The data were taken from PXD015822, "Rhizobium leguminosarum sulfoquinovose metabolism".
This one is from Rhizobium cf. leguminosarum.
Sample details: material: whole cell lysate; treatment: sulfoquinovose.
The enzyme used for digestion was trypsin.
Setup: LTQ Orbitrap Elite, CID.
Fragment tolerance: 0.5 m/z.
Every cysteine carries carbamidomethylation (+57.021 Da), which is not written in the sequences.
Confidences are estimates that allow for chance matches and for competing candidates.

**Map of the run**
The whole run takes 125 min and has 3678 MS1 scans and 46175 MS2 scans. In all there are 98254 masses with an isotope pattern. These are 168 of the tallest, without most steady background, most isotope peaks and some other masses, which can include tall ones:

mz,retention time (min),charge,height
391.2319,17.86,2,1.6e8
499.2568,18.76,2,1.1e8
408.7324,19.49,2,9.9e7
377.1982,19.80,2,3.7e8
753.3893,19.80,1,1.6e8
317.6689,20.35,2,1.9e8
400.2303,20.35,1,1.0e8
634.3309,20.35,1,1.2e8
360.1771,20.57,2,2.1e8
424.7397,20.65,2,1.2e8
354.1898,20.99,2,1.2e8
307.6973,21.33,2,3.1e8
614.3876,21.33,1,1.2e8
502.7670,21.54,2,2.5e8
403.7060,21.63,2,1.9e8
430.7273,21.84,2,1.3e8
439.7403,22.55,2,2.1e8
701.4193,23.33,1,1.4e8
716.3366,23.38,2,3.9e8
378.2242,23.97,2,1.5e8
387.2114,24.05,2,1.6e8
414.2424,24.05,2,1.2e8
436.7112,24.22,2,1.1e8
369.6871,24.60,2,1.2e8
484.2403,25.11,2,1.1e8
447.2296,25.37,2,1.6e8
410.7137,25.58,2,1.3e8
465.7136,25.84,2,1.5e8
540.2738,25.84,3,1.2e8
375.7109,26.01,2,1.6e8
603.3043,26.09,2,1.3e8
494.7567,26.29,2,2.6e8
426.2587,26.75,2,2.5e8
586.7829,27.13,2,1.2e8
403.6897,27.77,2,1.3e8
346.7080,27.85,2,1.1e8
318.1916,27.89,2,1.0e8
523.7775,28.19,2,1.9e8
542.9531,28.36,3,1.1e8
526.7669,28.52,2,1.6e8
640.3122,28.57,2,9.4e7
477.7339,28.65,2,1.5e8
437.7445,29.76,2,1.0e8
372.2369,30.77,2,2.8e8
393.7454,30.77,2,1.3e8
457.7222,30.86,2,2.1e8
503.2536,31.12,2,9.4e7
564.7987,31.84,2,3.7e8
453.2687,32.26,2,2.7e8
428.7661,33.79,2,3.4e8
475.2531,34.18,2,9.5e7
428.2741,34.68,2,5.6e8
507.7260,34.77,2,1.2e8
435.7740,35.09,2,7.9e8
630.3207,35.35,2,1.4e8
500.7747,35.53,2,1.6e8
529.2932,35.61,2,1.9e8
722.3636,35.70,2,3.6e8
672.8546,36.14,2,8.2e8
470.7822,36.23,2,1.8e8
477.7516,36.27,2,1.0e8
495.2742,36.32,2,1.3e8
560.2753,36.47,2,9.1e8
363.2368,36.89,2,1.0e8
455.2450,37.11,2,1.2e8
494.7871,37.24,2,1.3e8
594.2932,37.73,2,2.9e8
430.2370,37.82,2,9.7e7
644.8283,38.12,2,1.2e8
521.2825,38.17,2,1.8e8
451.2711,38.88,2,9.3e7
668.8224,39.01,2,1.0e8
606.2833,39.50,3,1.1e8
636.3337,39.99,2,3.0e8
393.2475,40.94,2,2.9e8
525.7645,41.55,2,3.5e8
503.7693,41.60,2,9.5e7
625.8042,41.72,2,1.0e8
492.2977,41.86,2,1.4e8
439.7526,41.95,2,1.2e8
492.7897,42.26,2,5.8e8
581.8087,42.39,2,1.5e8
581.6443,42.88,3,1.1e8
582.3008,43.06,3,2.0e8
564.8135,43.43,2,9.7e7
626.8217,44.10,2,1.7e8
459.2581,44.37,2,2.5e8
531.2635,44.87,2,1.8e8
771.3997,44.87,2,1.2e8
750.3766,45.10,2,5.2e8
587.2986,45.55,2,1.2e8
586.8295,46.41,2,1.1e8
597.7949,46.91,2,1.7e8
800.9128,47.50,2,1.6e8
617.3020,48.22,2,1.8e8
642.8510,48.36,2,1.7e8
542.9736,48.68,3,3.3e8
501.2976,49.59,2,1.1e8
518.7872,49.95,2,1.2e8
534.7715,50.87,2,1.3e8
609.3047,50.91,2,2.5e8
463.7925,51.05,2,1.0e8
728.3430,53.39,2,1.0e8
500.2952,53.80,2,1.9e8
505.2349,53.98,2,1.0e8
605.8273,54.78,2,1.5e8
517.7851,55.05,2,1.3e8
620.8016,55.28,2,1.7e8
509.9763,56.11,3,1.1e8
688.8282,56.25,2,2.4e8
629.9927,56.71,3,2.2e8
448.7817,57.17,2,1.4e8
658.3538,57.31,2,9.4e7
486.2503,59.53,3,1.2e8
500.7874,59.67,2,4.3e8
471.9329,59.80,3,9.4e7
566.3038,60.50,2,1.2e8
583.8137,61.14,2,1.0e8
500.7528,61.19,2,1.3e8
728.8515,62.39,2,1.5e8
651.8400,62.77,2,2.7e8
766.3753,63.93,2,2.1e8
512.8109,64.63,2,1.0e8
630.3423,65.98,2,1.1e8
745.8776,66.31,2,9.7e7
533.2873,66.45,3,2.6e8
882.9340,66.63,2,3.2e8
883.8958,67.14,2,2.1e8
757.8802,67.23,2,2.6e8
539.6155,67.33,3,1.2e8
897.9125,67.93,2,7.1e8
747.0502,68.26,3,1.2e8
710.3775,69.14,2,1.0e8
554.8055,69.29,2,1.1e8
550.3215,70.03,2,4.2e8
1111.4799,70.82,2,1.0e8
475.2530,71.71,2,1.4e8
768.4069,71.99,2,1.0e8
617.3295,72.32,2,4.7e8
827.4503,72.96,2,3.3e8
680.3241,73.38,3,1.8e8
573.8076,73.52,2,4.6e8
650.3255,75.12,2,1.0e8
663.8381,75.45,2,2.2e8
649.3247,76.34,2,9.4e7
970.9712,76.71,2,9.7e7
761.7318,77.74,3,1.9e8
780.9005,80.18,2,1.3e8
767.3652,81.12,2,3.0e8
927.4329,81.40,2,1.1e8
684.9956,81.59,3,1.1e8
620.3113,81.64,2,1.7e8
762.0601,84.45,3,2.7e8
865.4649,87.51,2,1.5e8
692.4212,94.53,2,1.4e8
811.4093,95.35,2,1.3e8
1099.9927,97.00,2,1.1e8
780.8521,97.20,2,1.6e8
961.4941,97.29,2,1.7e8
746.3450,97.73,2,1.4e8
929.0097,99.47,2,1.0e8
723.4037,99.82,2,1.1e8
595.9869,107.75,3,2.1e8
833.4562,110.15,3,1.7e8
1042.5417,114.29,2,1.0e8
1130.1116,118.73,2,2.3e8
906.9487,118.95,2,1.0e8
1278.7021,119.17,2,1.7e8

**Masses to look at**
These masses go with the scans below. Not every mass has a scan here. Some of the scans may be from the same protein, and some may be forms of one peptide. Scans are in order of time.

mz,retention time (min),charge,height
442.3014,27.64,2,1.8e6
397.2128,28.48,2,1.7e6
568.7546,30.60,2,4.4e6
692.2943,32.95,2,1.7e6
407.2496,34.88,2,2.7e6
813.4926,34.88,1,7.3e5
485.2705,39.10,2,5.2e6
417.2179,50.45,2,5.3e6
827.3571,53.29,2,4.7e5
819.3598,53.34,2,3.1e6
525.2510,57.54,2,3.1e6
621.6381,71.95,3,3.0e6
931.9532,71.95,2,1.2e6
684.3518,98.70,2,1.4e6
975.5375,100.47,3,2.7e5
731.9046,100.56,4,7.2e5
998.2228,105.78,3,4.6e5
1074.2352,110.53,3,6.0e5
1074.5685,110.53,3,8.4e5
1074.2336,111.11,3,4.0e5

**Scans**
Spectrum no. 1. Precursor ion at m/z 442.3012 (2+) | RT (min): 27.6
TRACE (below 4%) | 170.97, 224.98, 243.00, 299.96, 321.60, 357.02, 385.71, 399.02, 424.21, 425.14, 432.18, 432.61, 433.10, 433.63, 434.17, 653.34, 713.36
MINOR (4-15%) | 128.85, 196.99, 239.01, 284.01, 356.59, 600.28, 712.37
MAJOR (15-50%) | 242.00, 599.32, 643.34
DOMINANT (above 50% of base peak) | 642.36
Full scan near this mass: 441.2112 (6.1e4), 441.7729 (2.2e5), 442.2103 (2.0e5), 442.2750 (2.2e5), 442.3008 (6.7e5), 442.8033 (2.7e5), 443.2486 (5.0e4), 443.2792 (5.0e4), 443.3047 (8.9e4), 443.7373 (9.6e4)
Annotation: nothing assigned
Assignment: no confident match

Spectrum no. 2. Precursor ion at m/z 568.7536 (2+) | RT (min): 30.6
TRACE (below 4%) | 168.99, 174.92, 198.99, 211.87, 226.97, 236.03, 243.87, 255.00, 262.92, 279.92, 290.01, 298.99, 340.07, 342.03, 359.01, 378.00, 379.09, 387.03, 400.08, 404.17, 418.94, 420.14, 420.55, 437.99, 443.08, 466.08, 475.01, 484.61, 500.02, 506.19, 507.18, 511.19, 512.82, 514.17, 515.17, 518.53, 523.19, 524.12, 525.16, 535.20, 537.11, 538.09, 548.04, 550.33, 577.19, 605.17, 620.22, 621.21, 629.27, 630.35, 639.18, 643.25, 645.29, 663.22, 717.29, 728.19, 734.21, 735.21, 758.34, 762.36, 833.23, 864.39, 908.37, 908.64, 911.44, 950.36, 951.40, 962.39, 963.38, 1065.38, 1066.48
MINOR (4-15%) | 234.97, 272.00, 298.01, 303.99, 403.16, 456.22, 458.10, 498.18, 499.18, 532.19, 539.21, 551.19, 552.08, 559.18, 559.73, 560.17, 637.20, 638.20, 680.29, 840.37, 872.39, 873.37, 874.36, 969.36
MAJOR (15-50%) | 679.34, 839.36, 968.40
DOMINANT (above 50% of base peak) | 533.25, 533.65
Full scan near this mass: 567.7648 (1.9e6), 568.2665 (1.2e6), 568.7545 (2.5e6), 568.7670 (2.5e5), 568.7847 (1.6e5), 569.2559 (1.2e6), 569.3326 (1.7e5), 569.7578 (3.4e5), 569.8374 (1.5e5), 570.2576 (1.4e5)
Annotation:
* 533.25 = y8(2+)
* 839.36 = y6
* 968.40 = y7
* 679.34 = y5
* 532.19 = y4
* 403.16 = y3
* 840.37 = y6 iso1
* 969.36 = y7 iso1
* 559.73 = p-18(2+)
* 298.01 = b3
* 303.99 = y2
* 680.29 = y5 iso1
* 458.10 = b4
* 962.39 = b8
* 734.21 = b6
* 950.36 = y7-18
* 514.17 = y4-18
* 174.92 = y1
* 1065.38 = y8
* 484.61 = y7(2+)
* 833.23 = b7
* 963.38 = b8 iso1
* 735.21 = b6 iso1
* 404.17 = y3 iso1
* 951.40 = y7-18 iso1
* 1066.48 = y8 iso1
Assignment: APECFEVER
Assignment confidence: high

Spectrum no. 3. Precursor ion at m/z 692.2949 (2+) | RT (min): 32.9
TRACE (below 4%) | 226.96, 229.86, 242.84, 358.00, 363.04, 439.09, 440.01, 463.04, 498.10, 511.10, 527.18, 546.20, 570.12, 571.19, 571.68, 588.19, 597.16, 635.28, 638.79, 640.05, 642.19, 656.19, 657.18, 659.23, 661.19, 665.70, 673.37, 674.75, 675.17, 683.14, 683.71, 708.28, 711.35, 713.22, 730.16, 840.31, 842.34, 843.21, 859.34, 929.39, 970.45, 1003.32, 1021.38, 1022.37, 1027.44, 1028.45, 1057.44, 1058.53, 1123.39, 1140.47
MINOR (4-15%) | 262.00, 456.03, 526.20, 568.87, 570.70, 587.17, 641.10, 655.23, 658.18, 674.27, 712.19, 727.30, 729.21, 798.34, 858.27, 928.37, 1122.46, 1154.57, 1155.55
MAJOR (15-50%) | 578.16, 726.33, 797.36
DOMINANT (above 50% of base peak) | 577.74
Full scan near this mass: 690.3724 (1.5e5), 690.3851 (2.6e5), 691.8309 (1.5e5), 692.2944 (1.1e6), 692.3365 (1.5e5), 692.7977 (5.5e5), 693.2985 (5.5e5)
Annotation:
* 577.74 = y10(2+)
* 726.33 = y6
* 797.36 = y7
* 526.20 = y4
* 655.23 = y5
* 1154.57 = y10
* 658.18 = b6
* 928.37 = y8
* 858.27 = b8
* 729.21 = b7
* 798.34 = y7 iso1
* 641.10 = b6-17
* 1155.55 = y10 iso1
* 456.03 = b4
* 712.19 = b7-17
* 727.30 = y6 iso1
* 587.17 = b5
* 262.00 = y2
* 1122.46 = b10
* 929.39 = y8 iso1
* 363.04 = y3
* 659.23 = b6 iso1
* 656.19 = y5 iso1
* 1021.38 = b9
* 527.18 = y4 iso1
* 570.12 = b5-17
* 439.09 = b4-17
* 1057.44 = y9
* 1123.39 = b10 iso1
* 642.19 = b6-17 iso1
* 859.34 = b8 iso1
* 730.16 = b7 iso1
* 588.19 = b5 iso1
* 1058.53 = y9 iso1
* 1022.37 = b9 iso1
Assignment: DNPEMAAEYTSR
Assignment confidence: high

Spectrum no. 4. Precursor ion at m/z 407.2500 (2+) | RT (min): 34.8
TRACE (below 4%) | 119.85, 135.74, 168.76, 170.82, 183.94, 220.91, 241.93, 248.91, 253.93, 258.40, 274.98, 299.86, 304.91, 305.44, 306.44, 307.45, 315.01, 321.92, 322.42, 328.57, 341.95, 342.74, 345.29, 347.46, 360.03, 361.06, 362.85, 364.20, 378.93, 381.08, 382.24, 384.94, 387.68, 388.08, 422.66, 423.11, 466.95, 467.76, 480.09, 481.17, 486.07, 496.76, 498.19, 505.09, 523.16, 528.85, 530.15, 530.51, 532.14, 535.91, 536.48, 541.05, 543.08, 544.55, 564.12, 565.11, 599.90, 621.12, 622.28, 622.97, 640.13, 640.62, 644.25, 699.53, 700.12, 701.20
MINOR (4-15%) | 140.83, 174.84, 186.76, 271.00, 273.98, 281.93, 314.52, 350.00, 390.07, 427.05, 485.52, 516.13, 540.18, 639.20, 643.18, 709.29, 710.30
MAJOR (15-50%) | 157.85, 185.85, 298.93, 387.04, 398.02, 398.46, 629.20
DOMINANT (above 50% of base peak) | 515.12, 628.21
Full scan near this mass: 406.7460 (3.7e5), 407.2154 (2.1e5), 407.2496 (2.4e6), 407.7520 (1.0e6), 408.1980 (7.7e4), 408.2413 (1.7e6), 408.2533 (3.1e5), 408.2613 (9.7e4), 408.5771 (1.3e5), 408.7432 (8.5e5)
Annotation:
* 628.21 = y5
* 515.12 = y4
* 398.46 = p-18(2+)
* 298.93 = b3
* 185.85 = b2
* 629.20 = y5 iso1
* 157.85 = a2 or y1-17
* 387.04 = y3
* 516.13 = y4 iso1
* 639.20 = b6
* 273.98 = y2
* 350.00 = y6(2+)
* 540.18 = b5
* 174.84 = y1
* 271.00 = a3
* 314.52 = y5(2+)
* 281.93 = b3-17
* 427.05 = b4
* 541.05 = b5 iso1
* 640.13 = b6 iso1
Assignment: NALQLVR
Assignment confidence: high

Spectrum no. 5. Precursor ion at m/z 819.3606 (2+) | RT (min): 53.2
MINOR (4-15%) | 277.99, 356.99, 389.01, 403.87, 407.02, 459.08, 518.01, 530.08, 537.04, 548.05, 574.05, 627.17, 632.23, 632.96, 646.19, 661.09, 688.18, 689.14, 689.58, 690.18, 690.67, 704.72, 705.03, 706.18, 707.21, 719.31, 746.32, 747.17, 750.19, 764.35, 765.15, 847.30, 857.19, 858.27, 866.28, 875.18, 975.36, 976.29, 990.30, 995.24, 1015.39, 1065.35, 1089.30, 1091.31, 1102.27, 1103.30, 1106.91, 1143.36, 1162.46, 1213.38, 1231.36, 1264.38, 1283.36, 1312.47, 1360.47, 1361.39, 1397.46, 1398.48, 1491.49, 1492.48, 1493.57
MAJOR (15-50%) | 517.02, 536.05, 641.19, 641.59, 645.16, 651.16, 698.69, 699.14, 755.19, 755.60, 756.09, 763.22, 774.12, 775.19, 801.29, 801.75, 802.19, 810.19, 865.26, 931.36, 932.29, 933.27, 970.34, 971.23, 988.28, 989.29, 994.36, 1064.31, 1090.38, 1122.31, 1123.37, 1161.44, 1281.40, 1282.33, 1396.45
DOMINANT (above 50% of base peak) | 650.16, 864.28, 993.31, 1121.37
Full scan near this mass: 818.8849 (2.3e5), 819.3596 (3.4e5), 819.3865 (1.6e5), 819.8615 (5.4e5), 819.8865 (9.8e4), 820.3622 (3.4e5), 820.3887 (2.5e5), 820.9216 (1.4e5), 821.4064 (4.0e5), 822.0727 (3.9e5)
Annotation:
* 650.16 = y5
* 1121.37 = y10
* 864.28 = y7
* 993.31 = y8
* 1281.40 = y11
* 994.36 = y8 iso1
* 763.22 = y6
* 755.19 = y13(2+)
* 774.12 = b8
* 1122.31 = y10 iso1
* 865.26 = y7 iso1
* 810.19 = p-18(2+)
* 651.16 = y5 iso1
* 970.34 = b10-18
* 645.16 = b7
* 1282.33 = y11 iso1
* 988.28 = b10
* 517.02 = b5
* 1064.31 = y9
* 1396.45 = y12
* 698.69 = y12(2+)
* 641.19 = y11(2+)
* 775.19 = b8 iso1
* 536.05 = y4
* 989.29 = b10 iso1
* 971.23 = b10-18 iso1
* 627.17 = b7-18
* 1065.35 = y9 iso1
* 857.19 = b9-18
* 1397.46 = y12 iso1
* 407.02 = y3
* 875.18 = b9
* 646.19 = b7 iso1
* 1231.36 = b12
* 356.99 = b4
* 1361.39 = b13 iso1
* 1360.47 = b13
* 975.36 = y8-18
* 764.35 = y6 iso1
* 389.01 = y3-18
* 518.01 = b5 iso1
* 1102.27 = b11
* 277.99 = y2
* 1264.38 = y11-17
* 574.05 = b6
* 858.27 = b9-18 iso1
* 1213.38 = b12-18
Assignment: GALDCGAETINEEMK
Assignment confidence: high

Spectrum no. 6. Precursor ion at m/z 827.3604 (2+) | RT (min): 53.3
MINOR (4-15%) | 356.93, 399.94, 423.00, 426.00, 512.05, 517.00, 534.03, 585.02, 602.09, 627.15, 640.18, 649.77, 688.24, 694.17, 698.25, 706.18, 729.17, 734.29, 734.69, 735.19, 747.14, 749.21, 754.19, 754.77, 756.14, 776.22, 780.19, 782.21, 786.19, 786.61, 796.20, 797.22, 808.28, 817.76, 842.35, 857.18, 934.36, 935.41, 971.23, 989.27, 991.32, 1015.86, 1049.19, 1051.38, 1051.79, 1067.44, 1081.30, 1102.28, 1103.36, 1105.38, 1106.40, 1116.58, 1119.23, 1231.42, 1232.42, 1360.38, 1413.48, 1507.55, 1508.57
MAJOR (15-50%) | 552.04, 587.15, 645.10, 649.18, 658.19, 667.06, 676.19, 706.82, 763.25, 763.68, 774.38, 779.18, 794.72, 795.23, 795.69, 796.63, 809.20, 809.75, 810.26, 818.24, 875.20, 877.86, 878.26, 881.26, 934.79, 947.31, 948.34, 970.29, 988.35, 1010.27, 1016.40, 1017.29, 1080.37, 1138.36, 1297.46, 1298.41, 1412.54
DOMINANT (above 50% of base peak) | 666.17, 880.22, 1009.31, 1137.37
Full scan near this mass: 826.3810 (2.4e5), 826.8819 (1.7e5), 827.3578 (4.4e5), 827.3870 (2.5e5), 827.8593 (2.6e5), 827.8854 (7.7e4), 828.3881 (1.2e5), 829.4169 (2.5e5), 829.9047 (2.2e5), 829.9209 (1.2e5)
Against scan 5, this peptide measures about 16.00 Da heavier. Shared peaks include that scan's b4, b5, b7, b9, b10, b11, b12 and b13. Shifted by that mass: scan 5's y3 to 423.00, y4 to 552.04, y5 to 666.17, y6 to 779.18, y7 to 880.22.
Annotation:
* 666.17 = y5
* 880.22 = y7
* 1137.37 = y10
* 1009.31 = y8
* 779.18 = y6
* 763.25 = y13(2+)
* 1297.46 = y11
* 988.35 = b10
* 1138.36 = y10 iso1
* 667.06 = y5 iso1
* 1010.27 = y8 iso1
* 552.04 = y4
* 881.26 = y7 iso1
* 649.18 = y11(2+) or y5-17
* 875.20 = b9
* 970.29 = b10-18
* 645.10 = b7
* 706.82 = y12(2+)
* 1298.41 = y11 iso1
* 1412.54 = y12
* 1080.37 = y9
* 818.24 = p-18(2+)
* 857.18 = b9-18
* 517.00 = b5
* 989.27 = b10 iso1
* 423.00 = y3
* 971.23 = b10-18 iso1
* 627.15 = b7-18
* 756.14 = b8-18
* 1231.42 = b12
* 1081.30 = y9 iso1
* 780.19 = y6 iso1
* 356.93 = b4
* 1102.28 = b11
* 1507.55 = b14 or y13-18
* 991.32 = y8-18
* 1360.38 = b13
* 534.03 = y4-18
* 1232.42 = b12 iso1
* 1413.48 = y12 iso1
* 1119.23 = y10-18
Assignment: GALDCGAETINEEM(+15.99)K
Assignment confidence: high

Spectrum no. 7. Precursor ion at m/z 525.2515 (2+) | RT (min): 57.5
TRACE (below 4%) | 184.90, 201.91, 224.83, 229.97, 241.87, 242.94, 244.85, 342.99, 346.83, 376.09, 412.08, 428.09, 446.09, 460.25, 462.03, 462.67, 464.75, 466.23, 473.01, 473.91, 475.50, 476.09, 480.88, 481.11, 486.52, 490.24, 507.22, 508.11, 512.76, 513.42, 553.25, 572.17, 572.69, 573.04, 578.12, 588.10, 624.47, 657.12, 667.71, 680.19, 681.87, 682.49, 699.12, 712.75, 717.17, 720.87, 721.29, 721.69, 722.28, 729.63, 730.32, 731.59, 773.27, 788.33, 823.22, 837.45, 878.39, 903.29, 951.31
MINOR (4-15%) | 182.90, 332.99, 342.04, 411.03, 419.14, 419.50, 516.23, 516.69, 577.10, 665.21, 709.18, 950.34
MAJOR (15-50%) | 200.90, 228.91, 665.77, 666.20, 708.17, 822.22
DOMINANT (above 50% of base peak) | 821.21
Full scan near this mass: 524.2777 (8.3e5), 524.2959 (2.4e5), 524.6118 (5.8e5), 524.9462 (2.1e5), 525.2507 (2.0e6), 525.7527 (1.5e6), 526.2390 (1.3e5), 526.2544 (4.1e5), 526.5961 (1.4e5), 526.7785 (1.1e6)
Annotation:
* 821.21 = y6
* 228.91 = b2
* 822.22 = y6 iso1
* 708.17 = y5
* 200.90 = a2
* 577.10 = y4
* 342.04 = b3
* 516.23 = p-18(2+)
* 709.18 = y5 iso1
* 950.34 = y7
* 332.99 = y2
* 411.03 = y6(2+)
* 717.17 = b6
* 588.10 = b5
* 462.03 = y3
* 951.31 = y7 iso1
* 578.12 = y4 iso1
* 475.50 = y7(2+)
Assignment: VELMDEWK
Assignment confidence: high

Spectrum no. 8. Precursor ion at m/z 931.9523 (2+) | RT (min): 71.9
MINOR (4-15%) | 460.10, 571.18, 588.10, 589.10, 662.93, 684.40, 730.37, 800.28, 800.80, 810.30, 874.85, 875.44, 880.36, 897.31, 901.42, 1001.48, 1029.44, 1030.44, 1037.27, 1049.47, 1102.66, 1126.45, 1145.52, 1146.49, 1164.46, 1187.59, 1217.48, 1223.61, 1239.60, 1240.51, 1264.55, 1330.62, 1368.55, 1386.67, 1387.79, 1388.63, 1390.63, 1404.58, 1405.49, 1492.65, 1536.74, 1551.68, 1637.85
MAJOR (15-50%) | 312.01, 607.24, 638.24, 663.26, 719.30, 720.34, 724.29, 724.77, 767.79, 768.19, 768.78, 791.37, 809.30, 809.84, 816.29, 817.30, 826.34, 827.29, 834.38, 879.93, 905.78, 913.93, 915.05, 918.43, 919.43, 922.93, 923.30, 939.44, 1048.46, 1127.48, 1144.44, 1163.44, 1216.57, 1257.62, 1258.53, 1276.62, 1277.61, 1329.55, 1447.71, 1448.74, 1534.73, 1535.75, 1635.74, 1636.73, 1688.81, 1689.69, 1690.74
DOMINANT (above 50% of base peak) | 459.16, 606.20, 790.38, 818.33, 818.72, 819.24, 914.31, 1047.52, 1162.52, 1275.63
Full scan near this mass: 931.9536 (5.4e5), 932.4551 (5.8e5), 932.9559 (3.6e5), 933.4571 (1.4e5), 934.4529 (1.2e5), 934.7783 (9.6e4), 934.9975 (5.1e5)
Annotation:
* 606.20 = y4
* 818.33 = y14(2+)
* 1047.52 = y8
* 1275.63 = y10
* 459.16 = y3
* 1162.52 = y9
* 790.38 = y6
* 1048.46 = y8 iso1
* 918.43 = y7
* 1535.75 = y13 iso1
* 1534.73 = y13
* 1163.44 = y9 iso1
* 719.30 = y5
* 922.93 = p-18(2+)
* 1447.71 = y12
* 607.24 = y4 iso1
* 1276.62 = y10 iso1
* 1257.62 = b12 or y10-18
* 1635.74 = y14
* 1448.74 = y12 iso1
* 919.43 = y7 iso1
* 1127.48 = b11-17
* 816.29 = b8
* 791.37 = y6 iso1
* 724.29 = y12(2+)
* 312.01 = y2 or b3-17
* 767.79 = y13(2+)
* 1688.81 = b15
* 1144.44 = b11
* 720.34 = y5 iso1
* 638.24 = y10(2+)
* 1405.49 = b13 iso1
* 1240.51 = b12-17
* 1404.58 = b13
* 874.85 = y15(2+)
* 1390.63 = y11
* 1386.67 = b13-18
* 901.42 = y7-17
* 460.10 = y3 iso1
* 1029.44 = y8-18
* 588.10 = b6
* 1126.45 = b11-18
* 1239.60 = b12-18
* 1551.68 = b14
* 571.18 = b6-17
Assignment: NLTSGDLDEQALFFHR
Assignment confidence: high

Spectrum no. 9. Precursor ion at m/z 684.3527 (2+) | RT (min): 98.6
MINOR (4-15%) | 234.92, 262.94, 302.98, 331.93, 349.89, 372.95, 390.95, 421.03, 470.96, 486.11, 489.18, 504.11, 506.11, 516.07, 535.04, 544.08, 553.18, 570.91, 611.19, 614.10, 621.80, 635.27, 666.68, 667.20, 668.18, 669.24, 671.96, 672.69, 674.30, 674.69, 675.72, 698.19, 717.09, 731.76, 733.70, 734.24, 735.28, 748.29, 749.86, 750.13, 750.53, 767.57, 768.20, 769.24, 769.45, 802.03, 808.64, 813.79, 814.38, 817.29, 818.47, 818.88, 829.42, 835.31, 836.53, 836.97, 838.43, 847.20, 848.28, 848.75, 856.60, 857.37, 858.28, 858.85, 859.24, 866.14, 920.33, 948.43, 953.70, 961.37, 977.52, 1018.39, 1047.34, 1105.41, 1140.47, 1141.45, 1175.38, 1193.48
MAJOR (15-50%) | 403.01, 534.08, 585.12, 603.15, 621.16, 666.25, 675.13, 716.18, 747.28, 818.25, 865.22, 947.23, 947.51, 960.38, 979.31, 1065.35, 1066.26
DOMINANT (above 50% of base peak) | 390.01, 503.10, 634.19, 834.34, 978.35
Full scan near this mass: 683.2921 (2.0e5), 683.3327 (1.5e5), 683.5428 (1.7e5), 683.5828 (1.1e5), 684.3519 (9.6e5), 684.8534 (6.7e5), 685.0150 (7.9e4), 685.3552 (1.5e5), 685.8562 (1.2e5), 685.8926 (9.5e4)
Annotation:
* 390.01 = y3
* 834.34 = y7
* 978.35 = b9
* 634.19 = y5
* 503.10 = y4
* 675.13 = p-18(2+)
* 534.08 = b5
* 865.22 = b8
* 747.28 = y6
* 621.16 = b6
* 947.51 = y8
* 960.38 = b9-18
* 716.18 = b7-18
* 1065.35 = b10
* 603.15 = b6-18
* 979.31 = b9 iso1
* 1066.26 = b10 iso1
* 403.01 = b4-18
* 835.31 = y7 iso1
* 734.24 = b7
* 390.95 = y3 iso1
* 302.98 = y2
* 847.20 = b8-18
* 1105.41 = y10
* 748.29 = y6 iso1
* 553.18 = y10(2+)
* 635.27 = y5 iso1
* 1018.39 = y9
* 349.89 = b3
* 866.14 = b8 iso1
* 234.92 = a2
* 421.03 = b4
* 961.37 = b9-18 iso1
* 717.09 = b7-18 iso1
* 848.28 = b8-18 iso1
* 1175.38 = b11-18
* 262.94 = b2
* 504.11 = y4 iso1
* 331.93 = b3-18
* 948.43 = y8 iso1
* 535.04 = b5 iso1
* 516.07 = b5-18
* 817.29 = y7-17
* 486.11 = y4-17
* 1047.34 = b10-18
* 1193.48 = b11
* 506.11 = a5
Assignment: DFSALSLMISQR
Assignment confidence: high

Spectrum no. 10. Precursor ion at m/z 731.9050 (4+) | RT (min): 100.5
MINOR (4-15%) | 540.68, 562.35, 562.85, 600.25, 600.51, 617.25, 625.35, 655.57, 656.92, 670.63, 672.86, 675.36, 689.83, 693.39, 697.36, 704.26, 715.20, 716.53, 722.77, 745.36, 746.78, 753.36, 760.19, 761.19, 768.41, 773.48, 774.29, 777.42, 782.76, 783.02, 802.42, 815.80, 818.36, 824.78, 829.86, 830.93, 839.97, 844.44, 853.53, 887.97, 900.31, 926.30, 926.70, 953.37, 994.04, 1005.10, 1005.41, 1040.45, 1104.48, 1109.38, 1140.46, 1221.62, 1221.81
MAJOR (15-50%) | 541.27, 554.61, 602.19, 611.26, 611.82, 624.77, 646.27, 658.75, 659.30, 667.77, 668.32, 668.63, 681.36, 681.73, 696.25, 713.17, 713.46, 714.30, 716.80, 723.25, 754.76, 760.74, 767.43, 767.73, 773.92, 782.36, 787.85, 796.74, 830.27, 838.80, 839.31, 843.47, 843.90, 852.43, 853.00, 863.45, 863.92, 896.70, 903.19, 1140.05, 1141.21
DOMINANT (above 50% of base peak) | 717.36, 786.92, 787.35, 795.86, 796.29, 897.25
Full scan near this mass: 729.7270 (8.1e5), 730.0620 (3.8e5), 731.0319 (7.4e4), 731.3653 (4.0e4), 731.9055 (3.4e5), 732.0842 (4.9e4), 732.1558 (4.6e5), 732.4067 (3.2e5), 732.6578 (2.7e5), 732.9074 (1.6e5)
Annotation:
* 796.29 = y16(2+)
* 717.36 = y7
* 611.26 = b12(2+)
* 767.73 = y15(2+)
* 681.36 = y13(2+)
* 760.74 = b23(3+)
* 667.77 = b13(2+)
* 839.31 = b17(2+)
* 646.27 = y6
* 1221.62 = b12
Assignment: SMTDGLHVGPILLGTALPAHILAPSVTSR
Assignment confidence: high

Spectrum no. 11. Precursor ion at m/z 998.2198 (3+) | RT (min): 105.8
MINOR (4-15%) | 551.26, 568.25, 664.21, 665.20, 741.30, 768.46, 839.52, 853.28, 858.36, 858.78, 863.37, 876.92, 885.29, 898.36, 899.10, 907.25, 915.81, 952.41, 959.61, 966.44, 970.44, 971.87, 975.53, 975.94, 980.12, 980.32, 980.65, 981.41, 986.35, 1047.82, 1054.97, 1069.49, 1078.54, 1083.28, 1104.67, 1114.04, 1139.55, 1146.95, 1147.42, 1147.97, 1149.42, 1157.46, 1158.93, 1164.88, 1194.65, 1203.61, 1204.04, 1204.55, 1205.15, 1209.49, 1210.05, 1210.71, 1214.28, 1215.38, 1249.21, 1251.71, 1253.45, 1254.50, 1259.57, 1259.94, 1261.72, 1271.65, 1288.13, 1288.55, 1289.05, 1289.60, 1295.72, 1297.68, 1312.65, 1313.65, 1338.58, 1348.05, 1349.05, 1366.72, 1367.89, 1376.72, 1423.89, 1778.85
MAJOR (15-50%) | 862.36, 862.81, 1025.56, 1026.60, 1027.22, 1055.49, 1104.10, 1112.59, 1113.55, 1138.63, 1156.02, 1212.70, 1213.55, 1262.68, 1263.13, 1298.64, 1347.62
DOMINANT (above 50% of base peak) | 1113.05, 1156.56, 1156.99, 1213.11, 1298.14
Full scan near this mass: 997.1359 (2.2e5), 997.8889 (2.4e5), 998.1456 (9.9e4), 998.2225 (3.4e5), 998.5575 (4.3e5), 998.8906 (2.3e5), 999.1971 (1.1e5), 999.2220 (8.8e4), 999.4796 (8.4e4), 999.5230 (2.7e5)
Annotation:
* 1156.56 = y11
* 1213.11 = y25(2+)
* 1113.05 = y23(2+)
* 1298.14 = y27(2+)
* 1213.55 = y12
* 1156.02 = y24(2+)
* 1262.68 = y26(2+)
* 1026.60 = y21(2+)
* 1055.49 = y22(2+)
* 1138.63 = y11-18
* 1347.62 = y28(2+)
* 664.21 = y13(2+) or b7-17
* 768.46 = b8
* 568.25 = b6
* 1139.55 = y11-18 iso1
* 1215.38 = b26(2+)
* 1194.65 = b13-17
Assignment: ANLVAVISN(+0.98)GTAVLGLGNIGPLASKPVMEGK as its M+1 isotope
Assignment confidence: medium
Close rivals: ANLVAVISNGTAVLGLGN(+0.98)IGPLASKPVMEGK as its M+1 isotope - very low

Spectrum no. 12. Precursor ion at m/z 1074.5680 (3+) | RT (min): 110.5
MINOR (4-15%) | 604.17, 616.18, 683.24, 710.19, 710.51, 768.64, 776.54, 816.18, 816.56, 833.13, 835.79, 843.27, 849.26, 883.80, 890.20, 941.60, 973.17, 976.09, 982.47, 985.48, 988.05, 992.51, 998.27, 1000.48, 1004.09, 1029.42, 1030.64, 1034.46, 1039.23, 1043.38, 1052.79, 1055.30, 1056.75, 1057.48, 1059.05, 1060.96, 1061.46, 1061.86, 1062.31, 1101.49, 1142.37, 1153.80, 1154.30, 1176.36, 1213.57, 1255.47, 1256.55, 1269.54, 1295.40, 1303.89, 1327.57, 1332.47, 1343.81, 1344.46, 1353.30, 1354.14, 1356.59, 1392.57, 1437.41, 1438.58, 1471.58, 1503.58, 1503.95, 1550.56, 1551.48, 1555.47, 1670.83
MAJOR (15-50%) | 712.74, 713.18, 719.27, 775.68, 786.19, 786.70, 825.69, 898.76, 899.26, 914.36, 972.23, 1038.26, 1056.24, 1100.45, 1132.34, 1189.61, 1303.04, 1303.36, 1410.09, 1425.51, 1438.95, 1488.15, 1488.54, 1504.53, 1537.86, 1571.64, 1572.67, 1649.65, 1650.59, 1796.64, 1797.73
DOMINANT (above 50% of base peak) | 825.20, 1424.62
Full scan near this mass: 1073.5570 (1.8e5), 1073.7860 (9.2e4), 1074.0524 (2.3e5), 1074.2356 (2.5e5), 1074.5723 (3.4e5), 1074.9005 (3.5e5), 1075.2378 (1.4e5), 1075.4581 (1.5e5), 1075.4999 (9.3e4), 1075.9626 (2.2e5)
Annotation:
* 1424.62 = y14
* 825.20 = b15(2+)
* 1571.64 = y15
* 786.19 = y15(2+)
* 712.74 = y14(2+)
* 898.76 = b16(2+)
* 1649.65 = b15
* 1425.51 = y14 iso1
* 775.68 = b14(2+)
* 1100.45 = y11
* 1488.15 = b28(2+)
* 1303.04 = b24(2+)
* 1572.67 = y15 iso1
* 1410.09 = b26(2+)
* 914.36 = y9
* 1796.64 = b16
* 1189.61 = b22(2+)
* 719.27 = b13(2+)
* 1537.86 = b29(2+)
* 1650.59 = b15 iso1
* 1670.83 = y16
* 1213.57 = y12
* 835.79 = y16(2+)
* 1550.56 = b14
* 843.27 = y8
* 1327.57 = y13
* 616.18 = y6
* 1437.41 = b13
* 1101.49 = y11 iso1
* 985.48 = y10
* 1060.96 = b19(2+)
* 1551.48 = b14 iso1
Assignment: VMPDTTLHDEANLLVFPNLDAANITLGVVK as its M+1 isotope
Assignment confidence: fairly high

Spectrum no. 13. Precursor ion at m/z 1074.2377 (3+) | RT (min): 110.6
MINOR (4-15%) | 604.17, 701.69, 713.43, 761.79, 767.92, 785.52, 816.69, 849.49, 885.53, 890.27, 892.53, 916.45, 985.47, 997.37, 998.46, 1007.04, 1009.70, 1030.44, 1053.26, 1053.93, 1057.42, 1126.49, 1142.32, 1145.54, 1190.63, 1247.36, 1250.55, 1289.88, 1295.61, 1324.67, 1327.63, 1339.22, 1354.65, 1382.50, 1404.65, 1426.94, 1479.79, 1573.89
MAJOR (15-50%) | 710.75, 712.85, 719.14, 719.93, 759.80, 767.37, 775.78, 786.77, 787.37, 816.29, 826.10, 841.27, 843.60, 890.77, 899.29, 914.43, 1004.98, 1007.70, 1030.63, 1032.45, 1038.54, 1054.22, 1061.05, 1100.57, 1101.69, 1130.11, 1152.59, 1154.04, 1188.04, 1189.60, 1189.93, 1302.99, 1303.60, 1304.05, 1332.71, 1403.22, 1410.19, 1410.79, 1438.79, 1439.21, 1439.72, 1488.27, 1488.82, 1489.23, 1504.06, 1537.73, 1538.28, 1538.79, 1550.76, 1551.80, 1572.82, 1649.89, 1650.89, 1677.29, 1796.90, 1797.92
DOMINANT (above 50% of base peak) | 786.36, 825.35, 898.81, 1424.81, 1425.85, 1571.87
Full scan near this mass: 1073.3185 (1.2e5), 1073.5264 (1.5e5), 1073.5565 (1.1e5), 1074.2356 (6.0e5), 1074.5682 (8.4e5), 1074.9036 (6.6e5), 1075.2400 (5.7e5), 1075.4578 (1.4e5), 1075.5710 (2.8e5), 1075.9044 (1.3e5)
Annotation:
* 1424.81 = y14
* 1425.85 = y14 iso1
* 786.36 = y15(2+)
* 1571.87 = y15
* 825.35 = b15(2+)
* 898.81 = b16(2+)
* 712.85 = y14(2+)
* 1538.28 = b29(2+)
* 1572.82 = y15 iso1
* 1439.21 = b27(2+)
* 1303.60 = b24(2+)
* 1100.57 = y11
* 1061.05 = b19(2+)
* 1649.89 = b15
* 775.78 = b14(2+)
* 1796.90 = b16
* 843.60 = y8
* 1154.04 = b21(2+)
* 1410.19 = b26(2+)
* 1004.98 = b18(2+)
* 1101.69 = y11 iso1
* 1550.76 = b14
* 1797.92 = b16 iso1
* 1551.80 = b14 iso1
* 1189.60 = b22(2+)
* 914.43 = y9
* 1488.27 = b28(2+)
* 892.53 = y17(2+)
* 1339.22 = y25(2+)
* 985.47 = y10
* 1324.67 = b12
* 1327.63 = y13
Assignment: VMPDTTLHDEANLLVFPNLDAANITLGVVK
Assignment confidence: high

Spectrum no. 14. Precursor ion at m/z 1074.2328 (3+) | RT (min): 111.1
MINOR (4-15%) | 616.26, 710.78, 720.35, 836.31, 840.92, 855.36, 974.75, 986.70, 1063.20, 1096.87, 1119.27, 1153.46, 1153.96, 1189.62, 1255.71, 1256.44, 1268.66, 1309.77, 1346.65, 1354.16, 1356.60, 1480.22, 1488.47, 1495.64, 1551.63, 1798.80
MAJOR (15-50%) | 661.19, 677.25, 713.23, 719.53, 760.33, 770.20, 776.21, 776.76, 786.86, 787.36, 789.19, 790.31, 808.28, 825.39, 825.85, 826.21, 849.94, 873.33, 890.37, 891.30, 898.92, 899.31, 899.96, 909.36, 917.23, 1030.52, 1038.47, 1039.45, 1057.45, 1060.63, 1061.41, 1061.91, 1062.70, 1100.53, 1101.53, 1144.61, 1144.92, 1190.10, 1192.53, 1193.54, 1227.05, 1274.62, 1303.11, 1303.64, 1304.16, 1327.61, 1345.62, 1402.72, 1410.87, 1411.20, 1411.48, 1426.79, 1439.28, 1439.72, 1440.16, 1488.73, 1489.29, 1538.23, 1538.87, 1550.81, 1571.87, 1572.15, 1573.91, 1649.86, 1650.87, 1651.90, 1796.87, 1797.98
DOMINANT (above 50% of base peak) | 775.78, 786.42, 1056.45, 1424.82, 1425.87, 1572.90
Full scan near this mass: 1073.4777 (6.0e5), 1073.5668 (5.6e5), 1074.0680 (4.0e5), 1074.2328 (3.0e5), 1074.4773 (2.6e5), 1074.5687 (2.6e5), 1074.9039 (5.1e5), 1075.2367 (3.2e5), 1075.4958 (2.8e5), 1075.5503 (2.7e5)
Same precursor as scan 13. The peaks in common include scan 13's b24(2+), b28(2+), y11, y13, y14, y14(2+), y15 and y15(2+).
Annotation:
* 1424.82 = y14
* 1425.87 = y14 iso1
* 775.78 = b14(2+)
* 786.42 = y15(2+)
* 1303.64 = b24(2+)
* 825.39 = b15(2+)
* 713.23 = y14(2+)
* 899.31 = b16(2+)
* 1649.86 = b15
* 1650.87 = b15 iso1
* 1571.87 = y15
* 1061.41 = b19(2+)
* 1192.53 = b11-18
* 1100.53 = y11
* 1550.81 = b14
* 1796.87 = b16
* 719.53 = b13(2+)
* 1327.61 = y13
* 1309.77 = y13-18
* 836.31 = y16(2+)
* 616.26 = y6
* 1488.47 = b28(2+)
* 1551.63 = b14 iso1
* 1189.62 = b22(2+)
Assignment: VMPDTTLHDEANLLVFPNLDAANITLGVVK
Assignment confidence: fairly high

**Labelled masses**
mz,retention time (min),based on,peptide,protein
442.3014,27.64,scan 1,no label,-
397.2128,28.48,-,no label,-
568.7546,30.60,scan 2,APECFEVER,maeB
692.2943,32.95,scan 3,DNPEMAAEYTSR,maeB
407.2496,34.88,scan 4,NALQLVR,maeB
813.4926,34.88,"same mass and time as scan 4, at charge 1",NALQLVR,maeB
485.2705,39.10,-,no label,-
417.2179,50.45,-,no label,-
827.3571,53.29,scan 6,GALDCGAETINEEM(+15.99)K,maeB
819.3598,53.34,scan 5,GALDCGAETINEEMK,maeB
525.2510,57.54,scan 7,VELMDEWK,maeB
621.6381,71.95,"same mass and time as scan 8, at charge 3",NLTSGDLDEQALFFHR,maeB
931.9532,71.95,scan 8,NLTSGDLDEQALFFHR,maeB
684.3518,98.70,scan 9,DFSALSLMISQR,maeB
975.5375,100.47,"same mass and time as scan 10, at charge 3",SMTDGLHVGPILLGTALPAHILAPSVTSR,maeB
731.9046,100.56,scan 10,SMTDGLHVGPILLGTALPAHILAPSVTSR,maeB
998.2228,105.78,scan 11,ANLVAVISN(+0.98)GTAVLGLGNIGPLASKPVMEGK as its M+1 isotope (uncertain),maeB
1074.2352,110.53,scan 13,VMPDTTLHDEANLLVFPNLDAANITLGVVK,maeB
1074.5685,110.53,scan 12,VMPDTTLHDEANLLVFPNLDAANITLGVVK as its M+1 isotope,maeB
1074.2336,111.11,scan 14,VMPDTTLHDEANLLVFPNLDAANITLGVVK,maeB

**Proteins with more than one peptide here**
- Scans 2, 3, 4, 5, 6, 7, 8, 9, 10, 11, 12, 13 and 14: 10 peptides of Putative fused malic enzyme oxidoreductase (maeB, A0A2K9Z3K8, Rhizobium leguminosarum). These scans cover residues 12-27, 65-107, 153-161, 243-250, 342-356, 592-603, 663-669 and 695-753 of its 770 residues.